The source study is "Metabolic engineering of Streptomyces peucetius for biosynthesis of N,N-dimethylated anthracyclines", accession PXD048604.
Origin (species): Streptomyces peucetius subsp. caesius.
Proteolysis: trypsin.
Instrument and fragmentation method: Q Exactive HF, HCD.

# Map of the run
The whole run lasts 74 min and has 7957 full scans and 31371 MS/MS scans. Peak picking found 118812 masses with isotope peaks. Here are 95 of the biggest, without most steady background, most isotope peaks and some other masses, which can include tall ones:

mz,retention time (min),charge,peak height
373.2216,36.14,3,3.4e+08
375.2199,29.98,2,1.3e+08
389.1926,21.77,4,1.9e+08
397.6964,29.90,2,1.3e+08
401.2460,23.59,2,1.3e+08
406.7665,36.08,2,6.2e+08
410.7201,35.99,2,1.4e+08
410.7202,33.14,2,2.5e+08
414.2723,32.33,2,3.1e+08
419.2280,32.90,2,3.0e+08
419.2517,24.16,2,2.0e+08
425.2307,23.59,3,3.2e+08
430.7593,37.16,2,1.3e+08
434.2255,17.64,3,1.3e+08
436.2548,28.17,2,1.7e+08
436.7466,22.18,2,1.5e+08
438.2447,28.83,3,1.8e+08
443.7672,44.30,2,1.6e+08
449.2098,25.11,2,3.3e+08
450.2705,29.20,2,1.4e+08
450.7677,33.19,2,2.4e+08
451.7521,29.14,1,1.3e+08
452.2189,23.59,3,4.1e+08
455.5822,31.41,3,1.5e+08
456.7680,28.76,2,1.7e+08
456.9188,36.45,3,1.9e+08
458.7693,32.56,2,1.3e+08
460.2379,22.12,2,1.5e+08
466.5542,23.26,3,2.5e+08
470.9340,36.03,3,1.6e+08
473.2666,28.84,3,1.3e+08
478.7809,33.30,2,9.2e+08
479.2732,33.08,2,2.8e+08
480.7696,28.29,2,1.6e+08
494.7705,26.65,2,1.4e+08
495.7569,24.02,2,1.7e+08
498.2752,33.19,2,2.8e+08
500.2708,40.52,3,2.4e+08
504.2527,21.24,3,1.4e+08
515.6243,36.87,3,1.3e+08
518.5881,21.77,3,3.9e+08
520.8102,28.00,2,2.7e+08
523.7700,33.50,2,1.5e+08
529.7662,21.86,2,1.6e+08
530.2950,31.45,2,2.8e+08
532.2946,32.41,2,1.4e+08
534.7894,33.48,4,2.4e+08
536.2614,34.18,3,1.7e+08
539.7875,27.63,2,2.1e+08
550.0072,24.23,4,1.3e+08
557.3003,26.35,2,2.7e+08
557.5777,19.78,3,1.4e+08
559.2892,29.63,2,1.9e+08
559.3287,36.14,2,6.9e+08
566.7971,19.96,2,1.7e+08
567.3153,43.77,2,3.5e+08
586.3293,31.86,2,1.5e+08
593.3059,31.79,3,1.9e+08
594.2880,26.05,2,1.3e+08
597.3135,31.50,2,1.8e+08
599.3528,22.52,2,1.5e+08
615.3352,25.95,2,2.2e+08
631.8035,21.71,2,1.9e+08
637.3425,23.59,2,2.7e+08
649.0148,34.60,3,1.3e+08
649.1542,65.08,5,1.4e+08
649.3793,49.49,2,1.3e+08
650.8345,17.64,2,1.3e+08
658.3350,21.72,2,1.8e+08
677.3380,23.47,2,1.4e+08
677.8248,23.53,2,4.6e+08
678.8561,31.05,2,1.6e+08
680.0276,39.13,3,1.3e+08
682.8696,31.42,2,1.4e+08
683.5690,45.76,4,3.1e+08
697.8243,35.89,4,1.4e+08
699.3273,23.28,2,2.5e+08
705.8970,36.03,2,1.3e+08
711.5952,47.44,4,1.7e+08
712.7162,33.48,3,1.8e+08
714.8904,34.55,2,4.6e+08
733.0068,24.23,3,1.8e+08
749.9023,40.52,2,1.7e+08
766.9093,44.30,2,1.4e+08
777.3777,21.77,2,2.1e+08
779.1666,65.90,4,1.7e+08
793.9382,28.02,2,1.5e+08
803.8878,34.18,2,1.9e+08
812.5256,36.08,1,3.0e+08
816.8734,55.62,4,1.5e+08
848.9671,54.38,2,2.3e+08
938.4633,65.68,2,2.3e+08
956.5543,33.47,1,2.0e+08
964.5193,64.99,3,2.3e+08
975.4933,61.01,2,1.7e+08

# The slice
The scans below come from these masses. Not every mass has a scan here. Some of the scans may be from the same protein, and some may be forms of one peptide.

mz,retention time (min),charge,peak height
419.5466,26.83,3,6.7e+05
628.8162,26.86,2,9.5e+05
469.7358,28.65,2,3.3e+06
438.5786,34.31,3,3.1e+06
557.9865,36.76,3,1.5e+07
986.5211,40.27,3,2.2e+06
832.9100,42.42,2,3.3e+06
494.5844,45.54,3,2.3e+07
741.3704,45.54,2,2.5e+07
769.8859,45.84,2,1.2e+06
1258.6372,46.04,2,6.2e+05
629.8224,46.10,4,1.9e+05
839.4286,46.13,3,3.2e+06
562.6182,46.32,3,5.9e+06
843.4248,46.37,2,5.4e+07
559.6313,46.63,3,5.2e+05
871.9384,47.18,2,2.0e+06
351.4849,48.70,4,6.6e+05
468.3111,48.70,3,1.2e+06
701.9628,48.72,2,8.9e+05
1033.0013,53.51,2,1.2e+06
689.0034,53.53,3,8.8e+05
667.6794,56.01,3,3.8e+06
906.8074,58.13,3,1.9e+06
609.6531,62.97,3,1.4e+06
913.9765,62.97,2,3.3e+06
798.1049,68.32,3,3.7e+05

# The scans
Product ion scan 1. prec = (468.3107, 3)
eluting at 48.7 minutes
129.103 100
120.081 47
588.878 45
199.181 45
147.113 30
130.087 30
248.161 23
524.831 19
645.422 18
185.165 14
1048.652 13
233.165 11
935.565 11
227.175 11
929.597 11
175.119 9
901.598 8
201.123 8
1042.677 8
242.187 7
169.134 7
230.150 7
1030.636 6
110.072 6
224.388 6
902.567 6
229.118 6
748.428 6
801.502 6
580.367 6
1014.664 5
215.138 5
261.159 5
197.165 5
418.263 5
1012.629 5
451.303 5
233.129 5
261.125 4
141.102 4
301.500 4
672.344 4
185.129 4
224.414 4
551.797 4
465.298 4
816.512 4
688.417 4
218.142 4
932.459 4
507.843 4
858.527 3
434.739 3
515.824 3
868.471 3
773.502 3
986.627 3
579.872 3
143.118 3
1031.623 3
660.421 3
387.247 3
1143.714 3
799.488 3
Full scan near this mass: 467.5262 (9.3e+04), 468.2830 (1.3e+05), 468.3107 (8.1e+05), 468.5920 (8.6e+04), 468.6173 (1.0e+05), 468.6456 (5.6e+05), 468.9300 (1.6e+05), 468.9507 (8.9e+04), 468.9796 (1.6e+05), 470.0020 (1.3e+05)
Fragment matches: 147.113 [y(1)], 248.161 [y(2)], 418.263 [y(4)], 935.565 [y(8)], 1048.652 [y(9)], 524.831 [y(9)++], 588.878 [y(10)++], 645.422 [y(11)++], 227.175 [b(2)], 1042.677 [b(9)], 129.103 [y(1)-H2O], 130.087 [y(1)-NH3], 230.150 [y(2)-H2O], 201.123 [y(4)-NH3++], 1030.636 [y(9)-H2O], 1031.623 [y(9)-NH3], 515.824 [y(9)-H2O++], 579.872 [y(10)-H2O++], 580.367 [y(10)-NH3++], 169.134 [b(3)-H2O++], 199.181 [a(2)], 215.138 [internal IT], 233.165 [internal IF-CO], 242.187 [internal LK], 261.159 [internal IF], 120.081 [F immonium]
Best match: ILKIFRITGLTK (confidence 0.99)
From: Anti-sigma factor antagonist (OGH68_20160, A0ABY6ICG2)

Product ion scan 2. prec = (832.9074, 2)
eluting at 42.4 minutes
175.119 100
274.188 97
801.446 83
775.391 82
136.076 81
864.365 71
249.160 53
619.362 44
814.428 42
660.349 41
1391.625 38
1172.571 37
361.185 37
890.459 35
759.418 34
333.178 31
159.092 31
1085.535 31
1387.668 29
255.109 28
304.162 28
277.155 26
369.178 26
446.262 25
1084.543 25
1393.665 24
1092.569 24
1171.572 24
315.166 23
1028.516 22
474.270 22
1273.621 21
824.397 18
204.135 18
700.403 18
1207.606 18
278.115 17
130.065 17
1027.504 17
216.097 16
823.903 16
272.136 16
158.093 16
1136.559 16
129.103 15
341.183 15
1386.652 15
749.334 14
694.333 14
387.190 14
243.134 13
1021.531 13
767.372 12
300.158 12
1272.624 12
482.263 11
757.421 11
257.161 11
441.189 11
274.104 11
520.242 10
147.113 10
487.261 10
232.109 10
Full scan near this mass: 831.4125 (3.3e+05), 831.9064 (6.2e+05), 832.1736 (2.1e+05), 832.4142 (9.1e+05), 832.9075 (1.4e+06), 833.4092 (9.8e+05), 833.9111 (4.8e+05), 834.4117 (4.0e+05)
Fragment matches: 175.119 [y(1)], 274.188 [y(2)], 700.403 [y(6)], 801.446 [y(7)], 1136.559 [y(10)], 1207.606 [y(11)], 1393.665 [y(12)], 775.391 [y(13)++], 272.136 [b(2)], 749.334 [b(6)], 864.365 [b(7)], 1391.625 [b(12)], 158.093 [y(1)-NH3], 257.161 [y(2)-NH3], 255.109 [b(2)-NH3], 441.189 [b(3)-NH3], 823.903 [precursor-H2O++], 824.397 [precursor-NH3++], 243.134 [internal LE], 136.076 [Y immonium], 159.092 [W immonium]
Best match: DRWAGYDTPSLEVR (confidence 0.99)
From: PAC2 family protein (OGH68_08600, A0ABY6I5M4)

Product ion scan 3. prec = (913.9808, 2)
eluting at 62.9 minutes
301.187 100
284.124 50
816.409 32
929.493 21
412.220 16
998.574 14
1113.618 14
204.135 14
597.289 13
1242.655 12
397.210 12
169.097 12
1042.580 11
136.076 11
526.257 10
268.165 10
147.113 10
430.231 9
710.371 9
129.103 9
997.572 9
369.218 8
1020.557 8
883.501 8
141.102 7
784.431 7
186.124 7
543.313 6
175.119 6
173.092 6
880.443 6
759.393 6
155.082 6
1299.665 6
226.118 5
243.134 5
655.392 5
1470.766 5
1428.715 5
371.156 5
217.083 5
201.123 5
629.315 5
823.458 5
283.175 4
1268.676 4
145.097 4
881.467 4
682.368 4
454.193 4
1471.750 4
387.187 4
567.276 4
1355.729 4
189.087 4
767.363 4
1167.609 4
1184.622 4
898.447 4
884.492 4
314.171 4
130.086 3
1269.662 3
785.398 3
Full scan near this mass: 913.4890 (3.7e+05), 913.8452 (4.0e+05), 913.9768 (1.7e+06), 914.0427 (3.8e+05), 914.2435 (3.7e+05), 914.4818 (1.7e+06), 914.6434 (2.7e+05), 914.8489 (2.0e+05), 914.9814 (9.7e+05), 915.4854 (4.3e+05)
Fragment matches: 147.113 [y(1)], 204.135 [y(2)], 301.187 [y(3)], 430.231 [y(4)], 543.313 [y(5)], 759.393 [y(7)], 816.409 [y(8)], 929.493 [y(9)], 1042.580 [y(10)], 1113.618 [y(11)], 1242.655 [y(12)], 1355.729 [y(13)], 1470.766 [y(14)], 189.087 [b(2)], 898.447 [b(9)], 129.103 [y(1)-H2O], 130.086 [y(1)-NH3], 186.124 [y(2)-H2O], 283.175 [y(3)-H2O], 412.220 [y(4)-H2O], 454.193 [b(5)-H2O], 567.276 [b(6)-H2O], 767.363 [b(8)-H2O], 880.443 [b(9)-H2O], 141.102 [internal PA-CO], 155.082 [internal PG], 169.097 [internal PA], 217.083 [internal SE], 243.134 [internal LE], 284.124 [internal PAD], 314.171 [internal LEA], 371.156 [internal SPAD], 387.187 [internal LGSE], 397.210 [internal PADL], 597.289 [internal PADLEA]
Best match: TSPADLEALLGSEIEPGK (confidence 0.90)

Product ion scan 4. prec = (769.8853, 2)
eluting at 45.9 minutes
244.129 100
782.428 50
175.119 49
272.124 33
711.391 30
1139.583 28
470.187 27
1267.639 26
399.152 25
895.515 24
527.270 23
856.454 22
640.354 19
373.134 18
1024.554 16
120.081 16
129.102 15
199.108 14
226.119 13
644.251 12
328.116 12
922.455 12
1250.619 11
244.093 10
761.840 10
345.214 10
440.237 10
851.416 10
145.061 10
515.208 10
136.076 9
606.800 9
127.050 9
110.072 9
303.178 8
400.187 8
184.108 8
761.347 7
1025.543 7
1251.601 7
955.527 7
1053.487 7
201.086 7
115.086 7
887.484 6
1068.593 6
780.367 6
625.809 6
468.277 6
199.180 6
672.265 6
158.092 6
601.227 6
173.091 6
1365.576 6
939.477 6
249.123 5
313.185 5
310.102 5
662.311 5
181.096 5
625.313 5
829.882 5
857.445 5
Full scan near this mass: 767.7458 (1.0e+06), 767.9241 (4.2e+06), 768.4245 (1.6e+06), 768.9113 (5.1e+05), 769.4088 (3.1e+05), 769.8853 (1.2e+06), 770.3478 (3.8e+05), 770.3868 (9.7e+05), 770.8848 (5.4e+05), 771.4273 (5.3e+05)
Fragment matches: 175.119 [y(1)], 303.178 [y(2)], 440.237 [y(3)], 527.270 [y(4)], 640.354 [y(5)], 711.391 [y(6)], 782.428 [y(7)], 895.515 [y(8)], 1024.554 [y(9)], 1139.583 [y(10)], 1267.639 [y(11)], 272.124 [b(2)], 400.187 [b(3)], 515.208 [b(4)], 644.251 [b(5)], 158.092 [y(1)-NH3], 1250.619 [y(11)-NH3], 625.313 [y(11)-H2O++], 625.809 [y(11)-NH3++], 145.061 [a(1)], 244.129 [a(2)], 244.093 [internal QD], 373.134 [internal QDE], 110.072 [H immonium]
Best match: (cam)-DVQDEIAALSHQR (confidence 0.70)

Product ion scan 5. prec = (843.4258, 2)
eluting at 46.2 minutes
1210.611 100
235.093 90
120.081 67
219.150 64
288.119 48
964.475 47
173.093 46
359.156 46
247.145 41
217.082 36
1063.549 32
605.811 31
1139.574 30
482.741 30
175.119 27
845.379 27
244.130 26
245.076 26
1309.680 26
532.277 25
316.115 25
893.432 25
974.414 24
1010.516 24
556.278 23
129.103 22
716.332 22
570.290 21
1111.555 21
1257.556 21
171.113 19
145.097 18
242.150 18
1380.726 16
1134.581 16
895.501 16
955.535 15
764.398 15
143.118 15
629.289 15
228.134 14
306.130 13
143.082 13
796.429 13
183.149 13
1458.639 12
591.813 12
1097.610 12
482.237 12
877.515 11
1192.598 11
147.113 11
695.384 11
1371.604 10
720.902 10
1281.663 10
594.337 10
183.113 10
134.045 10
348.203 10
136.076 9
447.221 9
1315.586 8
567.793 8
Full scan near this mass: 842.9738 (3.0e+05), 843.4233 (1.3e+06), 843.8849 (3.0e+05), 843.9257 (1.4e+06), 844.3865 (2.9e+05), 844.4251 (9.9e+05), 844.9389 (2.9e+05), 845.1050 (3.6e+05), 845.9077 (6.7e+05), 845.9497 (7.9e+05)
Fragment matches: 134.045 [y(1)], 235.093 [y(2)], 306.130 [y(3)], 247.145 [b(2)], 594.337 [b(5)], 695.384 [b(6)], 796.429 [b(7)], 895.501 [b(8)], 1139.574 [b(10)], 570.290 [b(10)++], 1210.611 [b(11)], 605.811 [b(11)++], 1309.680 [b(12)], 1380.726 [b(13)], 217.082 [y(2)-H2O], 288.119 [y(3)-H2O], 359.156 [y(4)-H2O], 1192.598 [b(11)-H2O], 219.150 [a(2)], 143.082 [internal AA], 143.118 [internal AV-CO], 145.097 [internal AT-CO], 171.113 [internal AV], 173.093 [internal AT], 242.150 [internal AVA], 244.130 [internal AAT], 245.076 [internal DE], 316.115 [internal DEA], 348.203 [internal PIH], 120.081 [F immonium]
Best match: VFPIHTTVDEAVAATD (confidence 0.98)
From: Anti-sigma factor antagonist (OGH68_20160, A0ABY6ICG2)

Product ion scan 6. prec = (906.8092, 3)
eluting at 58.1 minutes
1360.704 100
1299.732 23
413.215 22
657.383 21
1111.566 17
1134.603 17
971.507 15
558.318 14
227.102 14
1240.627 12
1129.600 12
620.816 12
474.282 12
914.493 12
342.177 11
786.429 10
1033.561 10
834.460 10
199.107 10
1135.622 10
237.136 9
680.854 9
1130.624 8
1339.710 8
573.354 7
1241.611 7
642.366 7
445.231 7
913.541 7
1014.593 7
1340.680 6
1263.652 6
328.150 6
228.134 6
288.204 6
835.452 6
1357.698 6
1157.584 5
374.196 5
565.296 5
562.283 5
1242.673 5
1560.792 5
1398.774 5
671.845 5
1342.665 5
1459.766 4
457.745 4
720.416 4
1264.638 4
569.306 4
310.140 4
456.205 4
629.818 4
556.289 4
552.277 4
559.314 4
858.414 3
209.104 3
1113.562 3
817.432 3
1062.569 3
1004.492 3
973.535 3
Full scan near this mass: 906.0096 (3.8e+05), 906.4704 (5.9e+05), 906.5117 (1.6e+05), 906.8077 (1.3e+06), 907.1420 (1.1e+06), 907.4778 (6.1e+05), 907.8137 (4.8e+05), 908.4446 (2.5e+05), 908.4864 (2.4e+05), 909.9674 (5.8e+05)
Fragment matches: 288.204 [y(2)], 474.282 [y(3)], 573.354 [y(4)], 720.416 [y(5)], 834.460 [y(6)], 1033.561 [y(8)], 1134.603 [y(9)], 1263.652 [y(10)], 1360.704 [y(11)], 680.854 [y(11)++], 1459.766 [y(12)], 1560.792 [y(13)], 237.136 [b(2)], 374.196 [b(3)], 445.231 [b(4)], 558.318 [b(5)], 657.383 [b(6)], 786.429 [b(7)], 914.493 [b(8)], 457.745 [b(8)++], 971.507 [b(9)], 1157.584 [b(10)], 629.818 [b(11)++], 1357.698 [b(12)], 817.432 [y(6)-NH3], 671.845 [y(11)-H2O++], 1240.627 [b(11)-H2O], 1241.611 [b(11)-NH3], 620.816 [b(11)-H2O++], 1339.710 [b(12)-H2O], 1340.680 [b(12)-NH3], 1113.562 [b(20)-H2O++], 199.107 [internal PE-CO], 209.104 [internal HA], 227.102 [internal PE], 310.140 [internal PET-H2O], 328.150 [internal PET], 456.205 [internal PETQ]
Best match: VHHALVEQGWTVPETQANFVWLR at M+1 (confidence 0.99)

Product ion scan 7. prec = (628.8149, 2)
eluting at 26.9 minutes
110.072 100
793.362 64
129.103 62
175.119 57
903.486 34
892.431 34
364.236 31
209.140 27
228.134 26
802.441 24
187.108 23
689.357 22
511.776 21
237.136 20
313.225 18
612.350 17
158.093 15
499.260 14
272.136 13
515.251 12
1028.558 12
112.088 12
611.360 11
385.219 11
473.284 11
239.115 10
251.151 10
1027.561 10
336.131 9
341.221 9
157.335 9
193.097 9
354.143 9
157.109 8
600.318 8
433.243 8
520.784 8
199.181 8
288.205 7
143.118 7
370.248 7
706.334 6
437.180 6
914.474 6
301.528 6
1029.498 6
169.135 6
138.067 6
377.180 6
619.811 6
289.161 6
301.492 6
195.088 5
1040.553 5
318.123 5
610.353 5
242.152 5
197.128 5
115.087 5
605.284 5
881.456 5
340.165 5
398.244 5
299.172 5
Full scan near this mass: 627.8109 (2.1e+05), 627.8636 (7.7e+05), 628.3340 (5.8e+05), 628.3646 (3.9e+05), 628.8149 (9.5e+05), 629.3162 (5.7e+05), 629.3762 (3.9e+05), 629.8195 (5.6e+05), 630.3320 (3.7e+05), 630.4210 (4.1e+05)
Fragment matches: 175.119 [y(1)], 289.161 [y(2)], 473.284 [y(4)], 689.357 [y(6)], 802.441 [y(7)], 903.486 [y(8)], 1040.553 [y(9)], 520.784 [y(9)++], 354.143 [b(3)], 157.109 [y(1)-H2O], 158.093 [y(1)-NH3], 272.136 [y(2)-NH3], 385.219 [y(3)-NH3], 511.776 [y(9)-H2O++], 336.131 [b(3)-H2O], 437.180 [b(4)-H2O], 619.811 [precursor-H2O++], 299.172 [internal ALN], 110.072 [H immonium], 112.088 [R-NH3 immonium]
Best match: SEHTLSEALNR (confidence 0.99)

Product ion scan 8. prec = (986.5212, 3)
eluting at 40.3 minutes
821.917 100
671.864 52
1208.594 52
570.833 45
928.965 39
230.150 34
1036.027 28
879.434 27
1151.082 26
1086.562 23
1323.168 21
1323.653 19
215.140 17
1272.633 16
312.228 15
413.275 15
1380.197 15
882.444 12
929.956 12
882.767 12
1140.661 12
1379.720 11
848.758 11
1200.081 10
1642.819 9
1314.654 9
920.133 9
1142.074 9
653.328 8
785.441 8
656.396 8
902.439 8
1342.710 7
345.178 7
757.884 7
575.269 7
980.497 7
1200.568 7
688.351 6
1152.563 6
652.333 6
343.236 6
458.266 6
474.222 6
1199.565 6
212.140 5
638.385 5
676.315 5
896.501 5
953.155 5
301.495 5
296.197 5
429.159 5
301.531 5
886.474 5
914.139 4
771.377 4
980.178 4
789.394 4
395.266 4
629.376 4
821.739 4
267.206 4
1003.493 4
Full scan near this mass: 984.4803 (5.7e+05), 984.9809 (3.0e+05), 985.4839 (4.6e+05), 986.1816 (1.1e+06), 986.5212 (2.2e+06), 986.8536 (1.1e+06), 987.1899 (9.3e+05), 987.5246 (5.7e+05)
Fragment matches: 629.376 [y(5)], 1140.661 [y(10)], 570.833 [y(10)++], 1342.710 [y(12)], 671.864 [y(12)++], 757.884 [y(14)++], 1642.819 [y(16)], 821.917 [y(16)++], 879.434 [y(17)++], 928.965 [y(18)++], 1036.027 [y(20)++], 1086.562 [y(21)++], 1151.082 [y(22)++], 1208.594 [y(23)++], 1272.633 [y(24)++], 1323.168 [y(25)++], 882.444 [y(25)+++], 1379.720 [y(26)++], 920.133 [y(26)+++], 953.155 [y(27)+++], 312.228 [b(3)], 413.275 [b(4)], 656.396 [b(6)], 785.441 [b(7)], 886.474 [b(8)], 896.501 [y(8)-NH3], 1142.074 [y(22)-H2O++], 1199.565 [y(23)-H2O++], 1200.081 [y(23)-NH3++], 1314.654 [y(25)-NH3++], 395.266 [b(4)-H2O], 638.385 [b(6)-H2O], 980.178 [precursor-H2O+++], 980.497 [precursor-NH3+++], 212.140 [internal TK-H2O], 215.140 [internal IT], 230.150 [internal TK], 343.236 [internal ITK], 345.178 [internal TKD], 474.222 [internal TKDE]
Best match: VVITKDETTIVDGAGDSDQVAGRVNQIR at M+1 (confidence 0.99)

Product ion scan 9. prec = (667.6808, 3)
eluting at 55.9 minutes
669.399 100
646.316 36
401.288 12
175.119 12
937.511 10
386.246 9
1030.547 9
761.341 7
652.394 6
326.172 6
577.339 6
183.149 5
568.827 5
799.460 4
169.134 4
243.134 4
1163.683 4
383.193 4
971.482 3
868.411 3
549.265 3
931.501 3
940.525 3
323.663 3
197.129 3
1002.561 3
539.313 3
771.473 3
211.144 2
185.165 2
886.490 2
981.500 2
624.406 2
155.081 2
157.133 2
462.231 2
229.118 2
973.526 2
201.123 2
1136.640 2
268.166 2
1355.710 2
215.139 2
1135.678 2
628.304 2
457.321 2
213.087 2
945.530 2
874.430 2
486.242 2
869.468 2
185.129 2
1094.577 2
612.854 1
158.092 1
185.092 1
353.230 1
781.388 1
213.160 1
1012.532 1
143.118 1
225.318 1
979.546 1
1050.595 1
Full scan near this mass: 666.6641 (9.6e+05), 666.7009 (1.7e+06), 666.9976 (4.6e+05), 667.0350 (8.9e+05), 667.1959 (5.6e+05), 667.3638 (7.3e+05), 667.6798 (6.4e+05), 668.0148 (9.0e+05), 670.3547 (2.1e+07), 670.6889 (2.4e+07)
Fragment matches: 175.119 [y(1)], 462.231 [y(4)], 549.265 [y(5)], 646.316 [y(6)], 323.663 [y(6)++], 761.341 [y(7)], 874.430 [y(8)], 971.482 [y(9)], 486.242 [y(9)++], 353.230 [b(3)], 539.313 [b(4)], 652.394 [b(5)], 799.460 [b(6)], 886.490 [b(7)], 973.526 [b(8)], 1030.547 [b(9)], 1355.710 [b(12)], 158.092 [y(1)-NH3], 628.304 [y(6)-H2O], 869.468 [b(7)-NH3], 1012.532 [b(9)-H2O], 945.530 [a(8)], 268.166 [internal GPL], 326.172 [internal PLD], 383.193 [internal GPLD]
Best match: RPVWLFSSGPLDPSASER (confidence 0.99)

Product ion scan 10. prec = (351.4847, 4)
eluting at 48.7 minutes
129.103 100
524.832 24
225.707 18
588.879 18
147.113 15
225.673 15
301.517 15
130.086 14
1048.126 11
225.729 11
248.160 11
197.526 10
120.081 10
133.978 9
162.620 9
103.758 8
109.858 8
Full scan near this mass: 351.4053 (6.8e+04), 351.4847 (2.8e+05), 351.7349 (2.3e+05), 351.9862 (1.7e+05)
The same neutral mass as scan 1, in a different charge state and at about the same time. The peaks in common include scan 1's y(1), y(2), y(9)++ and y(10)++.
Fragment matches: 147.113 [y(1)], 248.160 [y(2)], 524.832 [y(9)++], 588.879 [y(10)++], 129.103 [y(1)-H2O], 130.086 [y(1)-NH3], 225.673 [b(4)-H2O++], 120.081 [F immonium]
Best match: ILKIFRITGLTK (confidence 0.90)
From: Anti-sigma factor antagonist (OGH68_20160, A0ABY6ICG2)

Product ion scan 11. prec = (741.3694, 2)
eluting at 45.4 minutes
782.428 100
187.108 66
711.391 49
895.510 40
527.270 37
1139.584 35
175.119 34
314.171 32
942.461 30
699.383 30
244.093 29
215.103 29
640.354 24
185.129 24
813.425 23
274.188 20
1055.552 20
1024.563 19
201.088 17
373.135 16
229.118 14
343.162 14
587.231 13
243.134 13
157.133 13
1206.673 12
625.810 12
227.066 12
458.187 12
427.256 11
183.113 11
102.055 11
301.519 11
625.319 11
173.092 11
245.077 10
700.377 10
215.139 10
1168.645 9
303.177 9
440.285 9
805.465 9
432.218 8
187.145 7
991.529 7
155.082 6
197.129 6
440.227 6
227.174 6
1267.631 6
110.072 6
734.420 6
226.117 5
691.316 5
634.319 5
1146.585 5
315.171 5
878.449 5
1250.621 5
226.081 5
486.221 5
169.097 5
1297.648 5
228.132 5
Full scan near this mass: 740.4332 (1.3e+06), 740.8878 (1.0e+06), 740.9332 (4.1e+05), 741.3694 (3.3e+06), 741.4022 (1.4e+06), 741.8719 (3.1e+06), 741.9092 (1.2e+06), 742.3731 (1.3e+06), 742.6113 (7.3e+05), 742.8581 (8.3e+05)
Fragment matches: 175.119 [y(1)], 303.177 [y(2)], 527.270 [y(4)], 640.354 [y(5)], 711.391 [y(6)], 782.428 [y(7)], 895.510 [y(8)], 1024.563 [y(9)], 1139.584 [y(10)], 1267.631 [y(11)], 634.319 [y(11)++], 215.103 [b(2)], 343.162 [b(3)], 458.187 [b(4)], 587.231 [b(5)], 1250.621 [y(11)-NH3], 625.319 [y(11)-H2O++], 625.810 [y(11)-NH3++], 187.108 [a(2)], 315.171 [a(3)], 157.133 [internal IA-CO], 185.129 [internal IA], 215.139 [internal EI-CO], 227.066 [internal DE-H2O], 228.132 [internal VQ], 243.134 [internal EI], 244.093 [internal QD], 245.077 [internal DE], 314.171 [internal EIA], 373.135 [internal QDE], 486.221 [internal QDEI], 102.055 [E immonium], 110.072 [H immonium]
Best match: DVQDEIAALSHQR (confidence 0.90)

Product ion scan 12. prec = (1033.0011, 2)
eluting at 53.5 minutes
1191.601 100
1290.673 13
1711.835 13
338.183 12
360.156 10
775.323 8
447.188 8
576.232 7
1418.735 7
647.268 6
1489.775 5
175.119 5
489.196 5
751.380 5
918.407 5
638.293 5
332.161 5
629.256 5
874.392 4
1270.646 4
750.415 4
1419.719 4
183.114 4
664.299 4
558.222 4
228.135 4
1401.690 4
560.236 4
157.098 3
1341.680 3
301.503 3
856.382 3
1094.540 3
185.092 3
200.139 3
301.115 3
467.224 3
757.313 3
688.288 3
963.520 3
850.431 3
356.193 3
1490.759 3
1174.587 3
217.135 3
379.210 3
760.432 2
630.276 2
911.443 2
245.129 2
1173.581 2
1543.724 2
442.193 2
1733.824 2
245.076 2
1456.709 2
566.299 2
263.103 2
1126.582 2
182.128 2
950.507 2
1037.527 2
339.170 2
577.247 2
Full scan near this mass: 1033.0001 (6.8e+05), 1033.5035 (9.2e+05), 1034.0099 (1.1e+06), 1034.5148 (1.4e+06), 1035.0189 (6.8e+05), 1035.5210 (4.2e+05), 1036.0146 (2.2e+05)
Fragment matches: 175.119 [y(1)], 338.183 [y(2)], 467.224 [y(3)], 566.299 [y(4)], 750.415 [y(6)], 1037.527 [y(9)], 1094.540 [y(10)], 1191.601 [y(11)], 1290.673 [y(12)], 1418.735 [y(13)], 1489.775 [y(14)], 1733.824 [y(16)], 185.092 [b(2)], 332.161 [b(3)], 447.188 [b(4)], 576.232 [b(5)], 647.268 [b(6)], 775.323 [b(7)], 874.392 [b(8)], 1173.581 [y(11)-H2O], 1174.587 [y(11)-NH3], 1401.690 [y(13)-NH3], 558.222 [b(5)-H2O], 629.256 [b(6)-H2O], 757.313 [b(7)-H2O], 856.382 [b(8)-H2O], 157.098 [a(2)], 200.139 [internal QV-CO], 217.135 [internal PF-CO], 228.135 [internal QV], 245.076 [internal DE], 245.129 [internal PF], 263.103 [internal FD], 360.156 [internal PFD], 442.193 [internal PGSAE], 489.196 [internal PFDE], 560.236 [internal PFDEA]
Best match: SPFDEAQVPGSAEALVEYR (confidence 0.99)
From: PAC2 family protein (OGH68_08600, A0ABY6I5M4)

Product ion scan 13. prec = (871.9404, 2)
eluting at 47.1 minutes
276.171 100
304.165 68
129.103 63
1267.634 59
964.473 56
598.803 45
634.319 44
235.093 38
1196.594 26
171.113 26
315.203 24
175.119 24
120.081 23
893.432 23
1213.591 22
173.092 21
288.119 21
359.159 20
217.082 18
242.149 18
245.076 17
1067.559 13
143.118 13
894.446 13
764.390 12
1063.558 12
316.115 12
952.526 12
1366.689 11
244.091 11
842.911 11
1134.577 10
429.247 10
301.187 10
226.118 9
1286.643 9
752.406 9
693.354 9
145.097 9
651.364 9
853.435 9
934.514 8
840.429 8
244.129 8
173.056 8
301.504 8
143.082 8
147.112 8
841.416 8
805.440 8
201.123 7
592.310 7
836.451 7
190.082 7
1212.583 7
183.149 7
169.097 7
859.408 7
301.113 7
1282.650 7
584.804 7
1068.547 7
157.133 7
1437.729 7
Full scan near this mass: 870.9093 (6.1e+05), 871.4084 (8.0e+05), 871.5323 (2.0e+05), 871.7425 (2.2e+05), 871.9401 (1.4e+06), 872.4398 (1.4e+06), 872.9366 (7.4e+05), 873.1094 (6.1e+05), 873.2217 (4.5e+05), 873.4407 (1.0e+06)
Relative to scan 5, this peptide measures about 57.03 Da heavier. The peaks in common include that scan's y(2). Moved by the same mass, divided by the ion's charge: scan 5's b(5) to 651.364, b(6) to 752.406, b(8) to 952.526, b(10) to 1196.594, b(10)++ to 598.803.
Fragment matches: 235.093 [y(2)], 304.165 [b(2)], 651.364 [b(5)], 752.406 [b(6)], 952.526 [b(8)], 1067.559 [b(9)], 1196.594 [b(10)], 598.803 [b(10)++], 1267.634 [b(11)], 634.319 [b(11)++], 1366.689 [b(12)], 1437.729 [b(13)], 217.082 [y(2)-H2O], 288.119 [y(3)-H2O], 359.159 [y(4)-H2O], 934.514 [b(8)-H2O], 129.103 [a(1)], 276.171 [a(2)], 143.082 [internal AA], 143.118 [internal AV-CO], 145.097 [internal AT-CO], 171.113 [internal AV], 173.092 [internal AT], 201.123 [internal TV], 226.118 [internal AAT-H2O], 242.149 [internal AVA], 244.129 [internal AAT], 245.076 [internal DE], 316.115 [internal DEA], 120.081 [F immonium]
Best match: (cam)-VFPIHTTVDEAVAATD (confidence 0.65)
From: Anti-sigma factor antagonist (OGH68_20160, A0ABY6ICG2), if the peptide is right

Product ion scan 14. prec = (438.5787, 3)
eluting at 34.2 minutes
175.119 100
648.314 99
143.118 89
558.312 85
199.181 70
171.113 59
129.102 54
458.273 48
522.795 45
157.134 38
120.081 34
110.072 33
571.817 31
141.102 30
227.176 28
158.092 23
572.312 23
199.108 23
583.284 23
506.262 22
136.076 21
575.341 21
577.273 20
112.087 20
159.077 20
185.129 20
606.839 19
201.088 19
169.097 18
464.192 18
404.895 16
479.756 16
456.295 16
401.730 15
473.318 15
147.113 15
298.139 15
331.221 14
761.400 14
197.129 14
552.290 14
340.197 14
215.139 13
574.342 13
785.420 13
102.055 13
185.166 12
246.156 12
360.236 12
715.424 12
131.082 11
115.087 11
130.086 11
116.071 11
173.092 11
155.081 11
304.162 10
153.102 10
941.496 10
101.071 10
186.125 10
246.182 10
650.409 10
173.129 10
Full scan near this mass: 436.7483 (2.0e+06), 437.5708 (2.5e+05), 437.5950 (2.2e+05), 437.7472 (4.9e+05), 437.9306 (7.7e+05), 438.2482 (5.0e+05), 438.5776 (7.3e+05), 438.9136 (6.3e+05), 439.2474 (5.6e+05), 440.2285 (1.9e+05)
Fragment matches: 175.119 [y(1)], 331.221 [y(2)], 715.424 [y(6)], 401.730 [y(7)++], 458.273 [y(8)++], 522.795 [y(9)++], 558.312 [y(10)++], 606.839 [y(11)++], 404.895 [y(11)+++], 199.108 [b(2)], 158.092 [y(1)-NH3], 785.420 [y(7)-NH3], 171.113 [a(2)], 298.139 [internal PAE], 102.055 [E immonium], 112.087 [R-NH3 immonium]
Best match: TPAEISAALERR (confidence 0.99)
Apparently also in the isolation window: LLAIC(cam)ER/2 at m/z 437.75, with 227.176 [b(2)], 304.162 [y(2)], 464.192 [y(3)], 577.273 [y(4)], 648.314 [y(5)], 761.400 [y(6)]

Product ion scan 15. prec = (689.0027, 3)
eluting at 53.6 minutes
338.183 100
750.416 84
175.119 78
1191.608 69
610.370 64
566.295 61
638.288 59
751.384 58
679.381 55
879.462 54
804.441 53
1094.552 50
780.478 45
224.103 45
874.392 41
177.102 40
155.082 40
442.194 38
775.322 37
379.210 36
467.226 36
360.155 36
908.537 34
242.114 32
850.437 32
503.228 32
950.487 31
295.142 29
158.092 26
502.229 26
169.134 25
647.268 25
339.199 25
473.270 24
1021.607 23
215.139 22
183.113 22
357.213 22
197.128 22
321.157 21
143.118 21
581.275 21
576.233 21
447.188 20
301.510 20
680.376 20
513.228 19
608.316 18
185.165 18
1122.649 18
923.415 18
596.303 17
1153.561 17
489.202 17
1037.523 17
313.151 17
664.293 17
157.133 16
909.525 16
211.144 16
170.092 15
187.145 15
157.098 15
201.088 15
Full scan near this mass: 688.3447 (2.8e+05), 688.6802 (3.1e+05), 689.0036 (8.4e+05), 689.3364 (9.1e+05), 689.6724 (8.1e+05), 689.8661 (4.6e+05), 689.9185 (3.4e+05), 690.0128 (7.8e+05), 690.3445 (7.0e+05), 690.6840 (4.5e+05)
Same neutral mass as scan 12, at another charge and at about the same time. The peaks in common include that scan's y(1), y(2), y(3), y(4), y(6), y(9), y(10) and y(11).
Fragment matches: 175.119 [y(1)], 338.183 [y(2)], 467.226 [y(3)], 566.295 [y(4)], 679.381 [y(5)], 750.416 [y(6)], 879.462 [y(7)], 950.487 [y(8)], 1037.523 [y(9)], 1094.552 [y(10)], 1191.608 [y(11)], 596.303 [y(11)++], 447.188 [b(4)], 576.233 [b(5)], 647.268 [b(6)], 775.322 [b(7)], 874.392 [b(8)], 158.092 [y(1)-NH3], 321.157 [y(2)-NH3], 157.098 [a(2)], 155.082 [internal PG], 169.134 [internal VP-CO], 197.128 [internal VP], 201.088 [internal EA], 224.103 [internal PGS-H2O], 242.114 [internal PGS], 313.151 [internal PGSA], 360.155 [internal PFD], 442.194 [internal PGSAE], 489.202 [internal PFDE], 513.228 [internal PGSAEA]
Best match: SPFDEAQVPGSAEALVEYR (confidence 0.99)
From: PAC2 family protein (OGH68_08600, A0ABY6I5M4)

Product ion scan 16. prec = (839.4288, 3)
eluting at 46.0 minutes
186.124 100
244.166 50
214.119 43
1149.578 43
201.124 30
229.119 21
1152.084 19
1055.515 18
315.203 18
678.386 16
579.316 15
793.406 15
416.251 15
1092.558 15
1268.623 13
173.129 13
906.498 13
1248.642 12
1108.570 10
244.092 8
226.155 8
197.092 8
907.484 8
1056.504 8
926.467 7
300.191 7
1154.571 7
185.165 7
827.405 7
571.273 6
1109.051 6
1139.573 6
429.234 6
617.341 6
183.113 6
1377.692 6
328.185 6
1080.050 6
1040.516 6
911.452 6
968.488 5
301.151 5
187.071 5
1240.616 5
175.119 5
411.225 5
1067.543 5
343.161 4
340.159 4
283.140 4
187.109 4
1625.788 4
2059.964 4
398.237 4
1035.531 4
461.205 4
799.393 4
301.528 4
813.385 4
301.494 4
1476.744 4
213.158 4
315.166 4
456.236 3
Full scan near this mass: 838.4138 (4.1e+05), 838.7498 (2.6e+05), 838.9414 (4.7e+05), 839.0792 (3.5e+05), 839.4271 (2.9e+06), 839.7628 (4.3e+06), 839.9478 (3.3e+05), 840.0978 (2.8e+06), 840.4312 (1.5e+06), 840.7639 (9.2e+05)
Fragment matches: 244.166 [y(2)], 315.203 [y(3)], 416.251 [y(4)], 579.316 [y(5)], 678.386 [y(6)], 793.406 [y(7)], 906.498 [y(8)], 1035.531 [y(9)], 1092.558 [y(10)], 1149.578 [y(11)], 1248.642 [y(12)], 1377.692 [y(13)], 1476.744 [y(14)], 1080.050 [y(21)++], 1108.570 [y(22)++], 1152.084 [y(23)++], 214.119 [b(2)], 301.151 [b(3)], 1040.516 [b(11)], 1139.573 [b(12)], 1268.623 [b(13)], 226.155 [y(2)-H2O], 398.237 [y(4)-H2O], 197.092 [b(2)-NH3], 283.140 [b(3)-H2O], 340.159 [b(4)-H2O], 186.124 [a(2)], 173.129 [internal TV-CO], 183.113 [internal TV-H2O], 187.071 [internal GE], 187.109 [internal VS], 201.124 [internal TV], 229.119 [internal VE], 244.092 [internal GGE], 300.191 [internal TVV], 328.185 [internal VVE], 343.161 [internal EVGG], 429.234 [internal TVVE]
Best match: NVSGPGGDRTVVEVGGEIDVYTAPK (confidence 0.99)
From: Anti-sigma factor antagonist (OGH68_20160, A0ABY6ICG2)

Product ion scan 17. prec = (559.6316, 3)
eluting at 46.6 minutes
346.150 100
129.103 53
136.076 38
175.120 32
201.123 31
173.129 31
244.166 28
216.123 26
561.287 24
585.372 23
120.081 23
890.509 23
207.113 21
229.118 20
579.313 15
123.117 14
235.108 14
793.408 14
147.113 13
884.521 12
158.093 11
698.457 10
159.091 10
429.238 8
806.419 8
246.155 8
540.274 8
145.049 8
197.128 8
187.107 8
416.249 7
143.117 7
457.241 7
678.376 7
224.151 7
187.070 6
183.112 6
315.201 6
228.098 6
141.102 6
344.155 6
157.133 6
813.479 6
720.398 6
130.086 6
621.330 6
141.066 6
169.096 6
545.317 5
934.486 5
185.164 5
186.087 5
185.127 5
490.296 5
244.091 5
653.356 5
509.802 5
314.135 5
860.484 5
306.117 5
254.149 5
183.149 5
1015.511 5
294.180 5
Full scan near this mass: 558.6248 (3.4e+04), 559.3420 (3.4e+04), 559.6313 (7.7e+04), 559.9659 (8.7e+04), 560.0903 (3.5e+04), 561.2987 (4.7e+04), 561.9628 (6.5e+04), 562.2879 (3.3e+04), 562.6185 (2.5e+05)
Relative to scan 16, the neutral mass is about 839.39 Da lighter. The peaks in common include that scan's y(2), y(3), y(4), y(5), y(6) and y(7). Moved by the same mass: that scan's b(11) to 201.123 (b(2) here), b(13) to 429.238 (b(4) here).
Fragment matches: 147.113 [y(1)], 244.166 [y(2)], 315.201 [y(3)], 416.249 [y(4)], 579.313 [y(5)], 678.376 [y(6)], 793.408 [y(7)], 201.123 [b(2)], 429.238 [b(4)], 129.103 [y(1)-H2O], 130.086 [y(1)-NH3], 183.112 [b(2)-H2O], 173.129 [a(2)], 244.091 [internal GGE], 136.076 [Y immonium]
Best match: TVVEVGGEIDVYTAPK (confidence 0.99)
From: Anti-sigma factor antagonist (OGH68_20160, A0ABY6ICG2)

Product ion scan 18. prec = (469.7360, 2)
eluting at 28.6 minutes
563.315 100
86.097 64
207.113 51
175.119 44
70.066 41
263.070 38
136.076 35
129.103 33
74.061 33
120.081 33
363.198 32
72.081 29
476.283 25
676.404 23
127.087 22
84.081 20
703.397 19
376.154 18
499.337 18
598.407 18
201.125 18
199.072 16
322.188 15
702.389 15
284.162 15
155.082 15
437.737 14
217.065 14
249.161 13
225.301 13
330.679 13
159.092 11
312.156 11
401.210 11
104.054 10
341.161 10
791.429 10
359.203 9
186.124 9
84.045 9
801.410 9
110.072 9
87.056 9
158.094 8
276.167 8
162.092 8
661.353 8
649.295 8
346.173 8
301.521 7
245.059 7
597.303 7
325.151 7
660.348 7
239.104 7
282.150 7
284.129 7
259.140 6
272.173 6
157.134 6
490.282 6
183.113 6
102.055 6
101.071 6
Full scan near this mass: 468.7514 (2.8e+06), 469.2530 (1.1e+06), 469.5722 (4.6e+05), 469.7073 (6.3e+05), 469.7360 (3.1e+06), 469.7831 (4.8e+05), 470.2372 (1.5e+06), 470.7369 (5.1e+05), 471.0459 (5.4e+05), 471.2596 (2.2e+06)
Fragment matches: 175.119 [y(1)], 276.167 [y(2)], 363.198 [y(3)], 476.283 [y(4)], 563.315 [y(5)], 676.404 [y(6)], 791.429 [y(7)], 263.070 [b(2)], 376.154 [b(3)], 158.094 [y(1)-NH3], 259.140 [y(2)-NH3], 346.173 [y(3)-NH3], 199.072 [b(2)-CH4SO], 245.059 [b(2)-H2O], 312.156 [b(3)-CH4SO], 437.737 [precursor-CH4SO++], 74.061 [T immonium], 86.097 [L/I immonium], 104.054 [M immonium]
Best match: M(ox)DLSLSTR (confidence 0.99)
From: Anti-sigma factor antagonist (OGH68_20160, A0ABY6ICG2)

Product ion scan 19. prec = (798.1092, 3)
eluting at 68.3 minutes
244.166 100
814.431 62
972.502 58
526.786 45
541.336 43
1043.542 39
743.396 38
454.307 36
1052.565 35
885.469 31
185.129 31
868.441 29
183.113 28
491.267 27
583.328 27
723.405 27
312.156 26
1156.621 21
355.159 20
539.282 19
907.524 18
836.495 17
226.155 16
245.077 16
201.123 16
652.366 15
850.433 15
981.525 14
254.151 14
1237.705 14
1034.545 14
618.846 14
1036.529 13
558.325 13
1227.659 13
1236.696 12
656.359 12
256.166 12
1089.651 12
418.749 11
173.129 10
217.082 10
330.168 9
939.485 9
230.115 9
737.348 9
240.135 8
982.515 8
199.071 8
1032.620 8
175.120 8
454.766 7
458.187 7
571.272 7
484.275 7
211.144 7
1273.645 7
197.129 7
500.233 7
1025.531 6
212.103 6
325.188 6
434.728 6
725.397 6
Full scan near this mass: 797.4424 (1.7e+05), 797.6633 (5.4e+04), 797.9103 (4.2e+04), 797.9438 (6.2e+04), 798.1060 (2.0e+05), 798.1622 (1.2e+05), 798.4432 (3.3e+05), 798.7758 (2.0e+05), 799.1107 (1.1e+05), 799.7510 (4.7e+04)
Fragment matches: 244.166 [y(2)], 454.307 [y(4)], 541.336 [y(5)], 656.359 [y(6)], 743.396 [y(7)], 814.431 [y(8)], 885.469 [y(9)], 972.502 [y(10)], 1043.542 [y(11)], 1156.621 [y(12)], 1227.659 [y(13)], 201.123 [b(2)], 330.168 [b(3)], 868.441 [b(9)], 981.525 [b(10)], 1052.565 [b(11)], 1236.696 [b(13)], 226.155 [y(2)-H2O], 434.728 [y(9)-NH3++], 1025.531 [y(11)-H2O], 183.113 [b(2)-H2O], 312.156 [b(3)-H2O], 850.433 [b(9)-H2O], 1034.545 [b(11)-H2O], 173.129 [a(2)], 185.129 [internal LA], 199.071 [internal SE-H2O], 211.144 [internal PL], 212.103 [internal ASA-H2O], 217.082 [internal SE], 230.115 [internal ASA], 240.135 [internal PAA], 256.166 [internal AIA], 355.159 [internal PAAD], 539.282 [internal PAADLA], 1237.705 [b(13) 13C]
Best match: LSEPAADLAIALALASAASDSPLPK (confidence 0.99)

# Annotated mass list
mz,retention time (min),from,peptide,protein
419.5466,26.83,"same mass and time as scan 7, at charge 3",SEHTLSEALNR,-
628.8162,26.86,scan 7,SEHTLSEALNR,-
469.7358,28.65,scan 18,M(ox)DLSLSTR,Anti-sigma factor antagonist (A0ABY6ICG2)
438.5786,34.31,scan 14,TPAEISAALERR,-
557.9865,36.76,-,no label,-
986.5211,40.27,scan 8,VVITKDETTIVDGAGDSDQVAGRVNQIR at M+1,-
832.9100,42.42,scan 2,DRWAGYDTPSLEVR,PAC2 family protein (A0ABY6I5M4)
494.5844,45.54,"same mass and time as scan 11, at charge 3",DVQDEIAALSHQR,-
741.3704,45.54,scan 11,DVQDEIAALSHQR,-
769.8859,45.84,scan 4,(cam)-DVQDEIAALSHQR (uncertain),-
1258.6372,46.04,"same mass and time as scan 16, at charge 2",NVSGPGGDRTVVEVGGEIDVYTAPK,Anti-sigma factor antagonist (A0ABY6ICG2)
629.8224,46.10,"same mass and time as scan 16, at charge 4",NVSGPGGDRTVVEVGGEIDVYTAPK,Anti-sigma factor antagonist (A0ABY6ICG2)
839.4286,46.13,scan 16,NVSGPGGDRTVVEVGGEIDVYTAPK,Anti-sigma factor antagonist (A0ABY6ICG2)
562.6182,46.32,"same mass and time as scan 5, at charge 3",VFPIHTTVDEAVAATD,Anti-sigma factor antagonist (A0ABY6ICG2)
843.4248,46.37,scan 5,VFPIHTTVDEAVAATD,Anti-sigma factor antagonist (A0ABY6ICG2)
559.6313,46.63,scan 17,TVVEVGGEIDVYTAPK,Anti-sigma factor antagonist (A0ABY6ICG2)
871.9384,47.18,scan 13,(cam)-VFPIHTTVDEAVAATD (uncertain),"Anti-sigma factor antagonist (A0ABY6ICG2), if the peptide is right"
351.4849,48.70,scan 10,ILKIFRITGLTK,Anti-sigma factor antagonist (A0ABY6ICG2)
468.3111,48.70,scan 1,ILKIFRITGLTK,Anti-sigma factor antagonist (A0ABY6ICG2)
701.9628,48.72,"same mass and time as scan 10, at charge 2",ILKIFRITGLTK,Anti-sigma factor antagonist (A0ABY6ICG2)
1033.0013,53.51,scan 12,SPFDEAQVPGSAEALVEYR,PAC2 family protein (A0ABY6I5M4)
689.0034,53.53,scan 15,SPFDEAQVPGSAEALVEYR,PAC2 family protein (A0ABY6I5M4)
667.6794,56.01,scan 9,RPVWLFSSGPLDPSASER,-
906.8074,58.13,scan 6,VHHALVEQGWTVPETQANFVWLR at M+1,-
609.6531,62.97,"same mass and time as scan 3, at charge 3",TSPADLEALLGSEIEPGK,-
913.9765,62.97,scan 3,TSPADLEALLGSEIEPGK,-
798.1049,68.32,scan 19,LSEPAADLAIALALASAASDSPLPK,-

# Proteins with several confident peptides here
- Scans 1, 5, 10, 16, 17 and 18: 5 peptides of Anti-sigma factor antagonist (OGH68_20160, A0ABY6ICG2). These scans cover residues 1-33 and 90-117 of its 117 residues. Scan 13 may belong here too.
- Scans 2, 12 and 15: 2 peptides of PAC2 family protein (OGH68_08600, A0ABY6I5M4). These scans cover residues 84-97 and 171-189 of its 312 residues.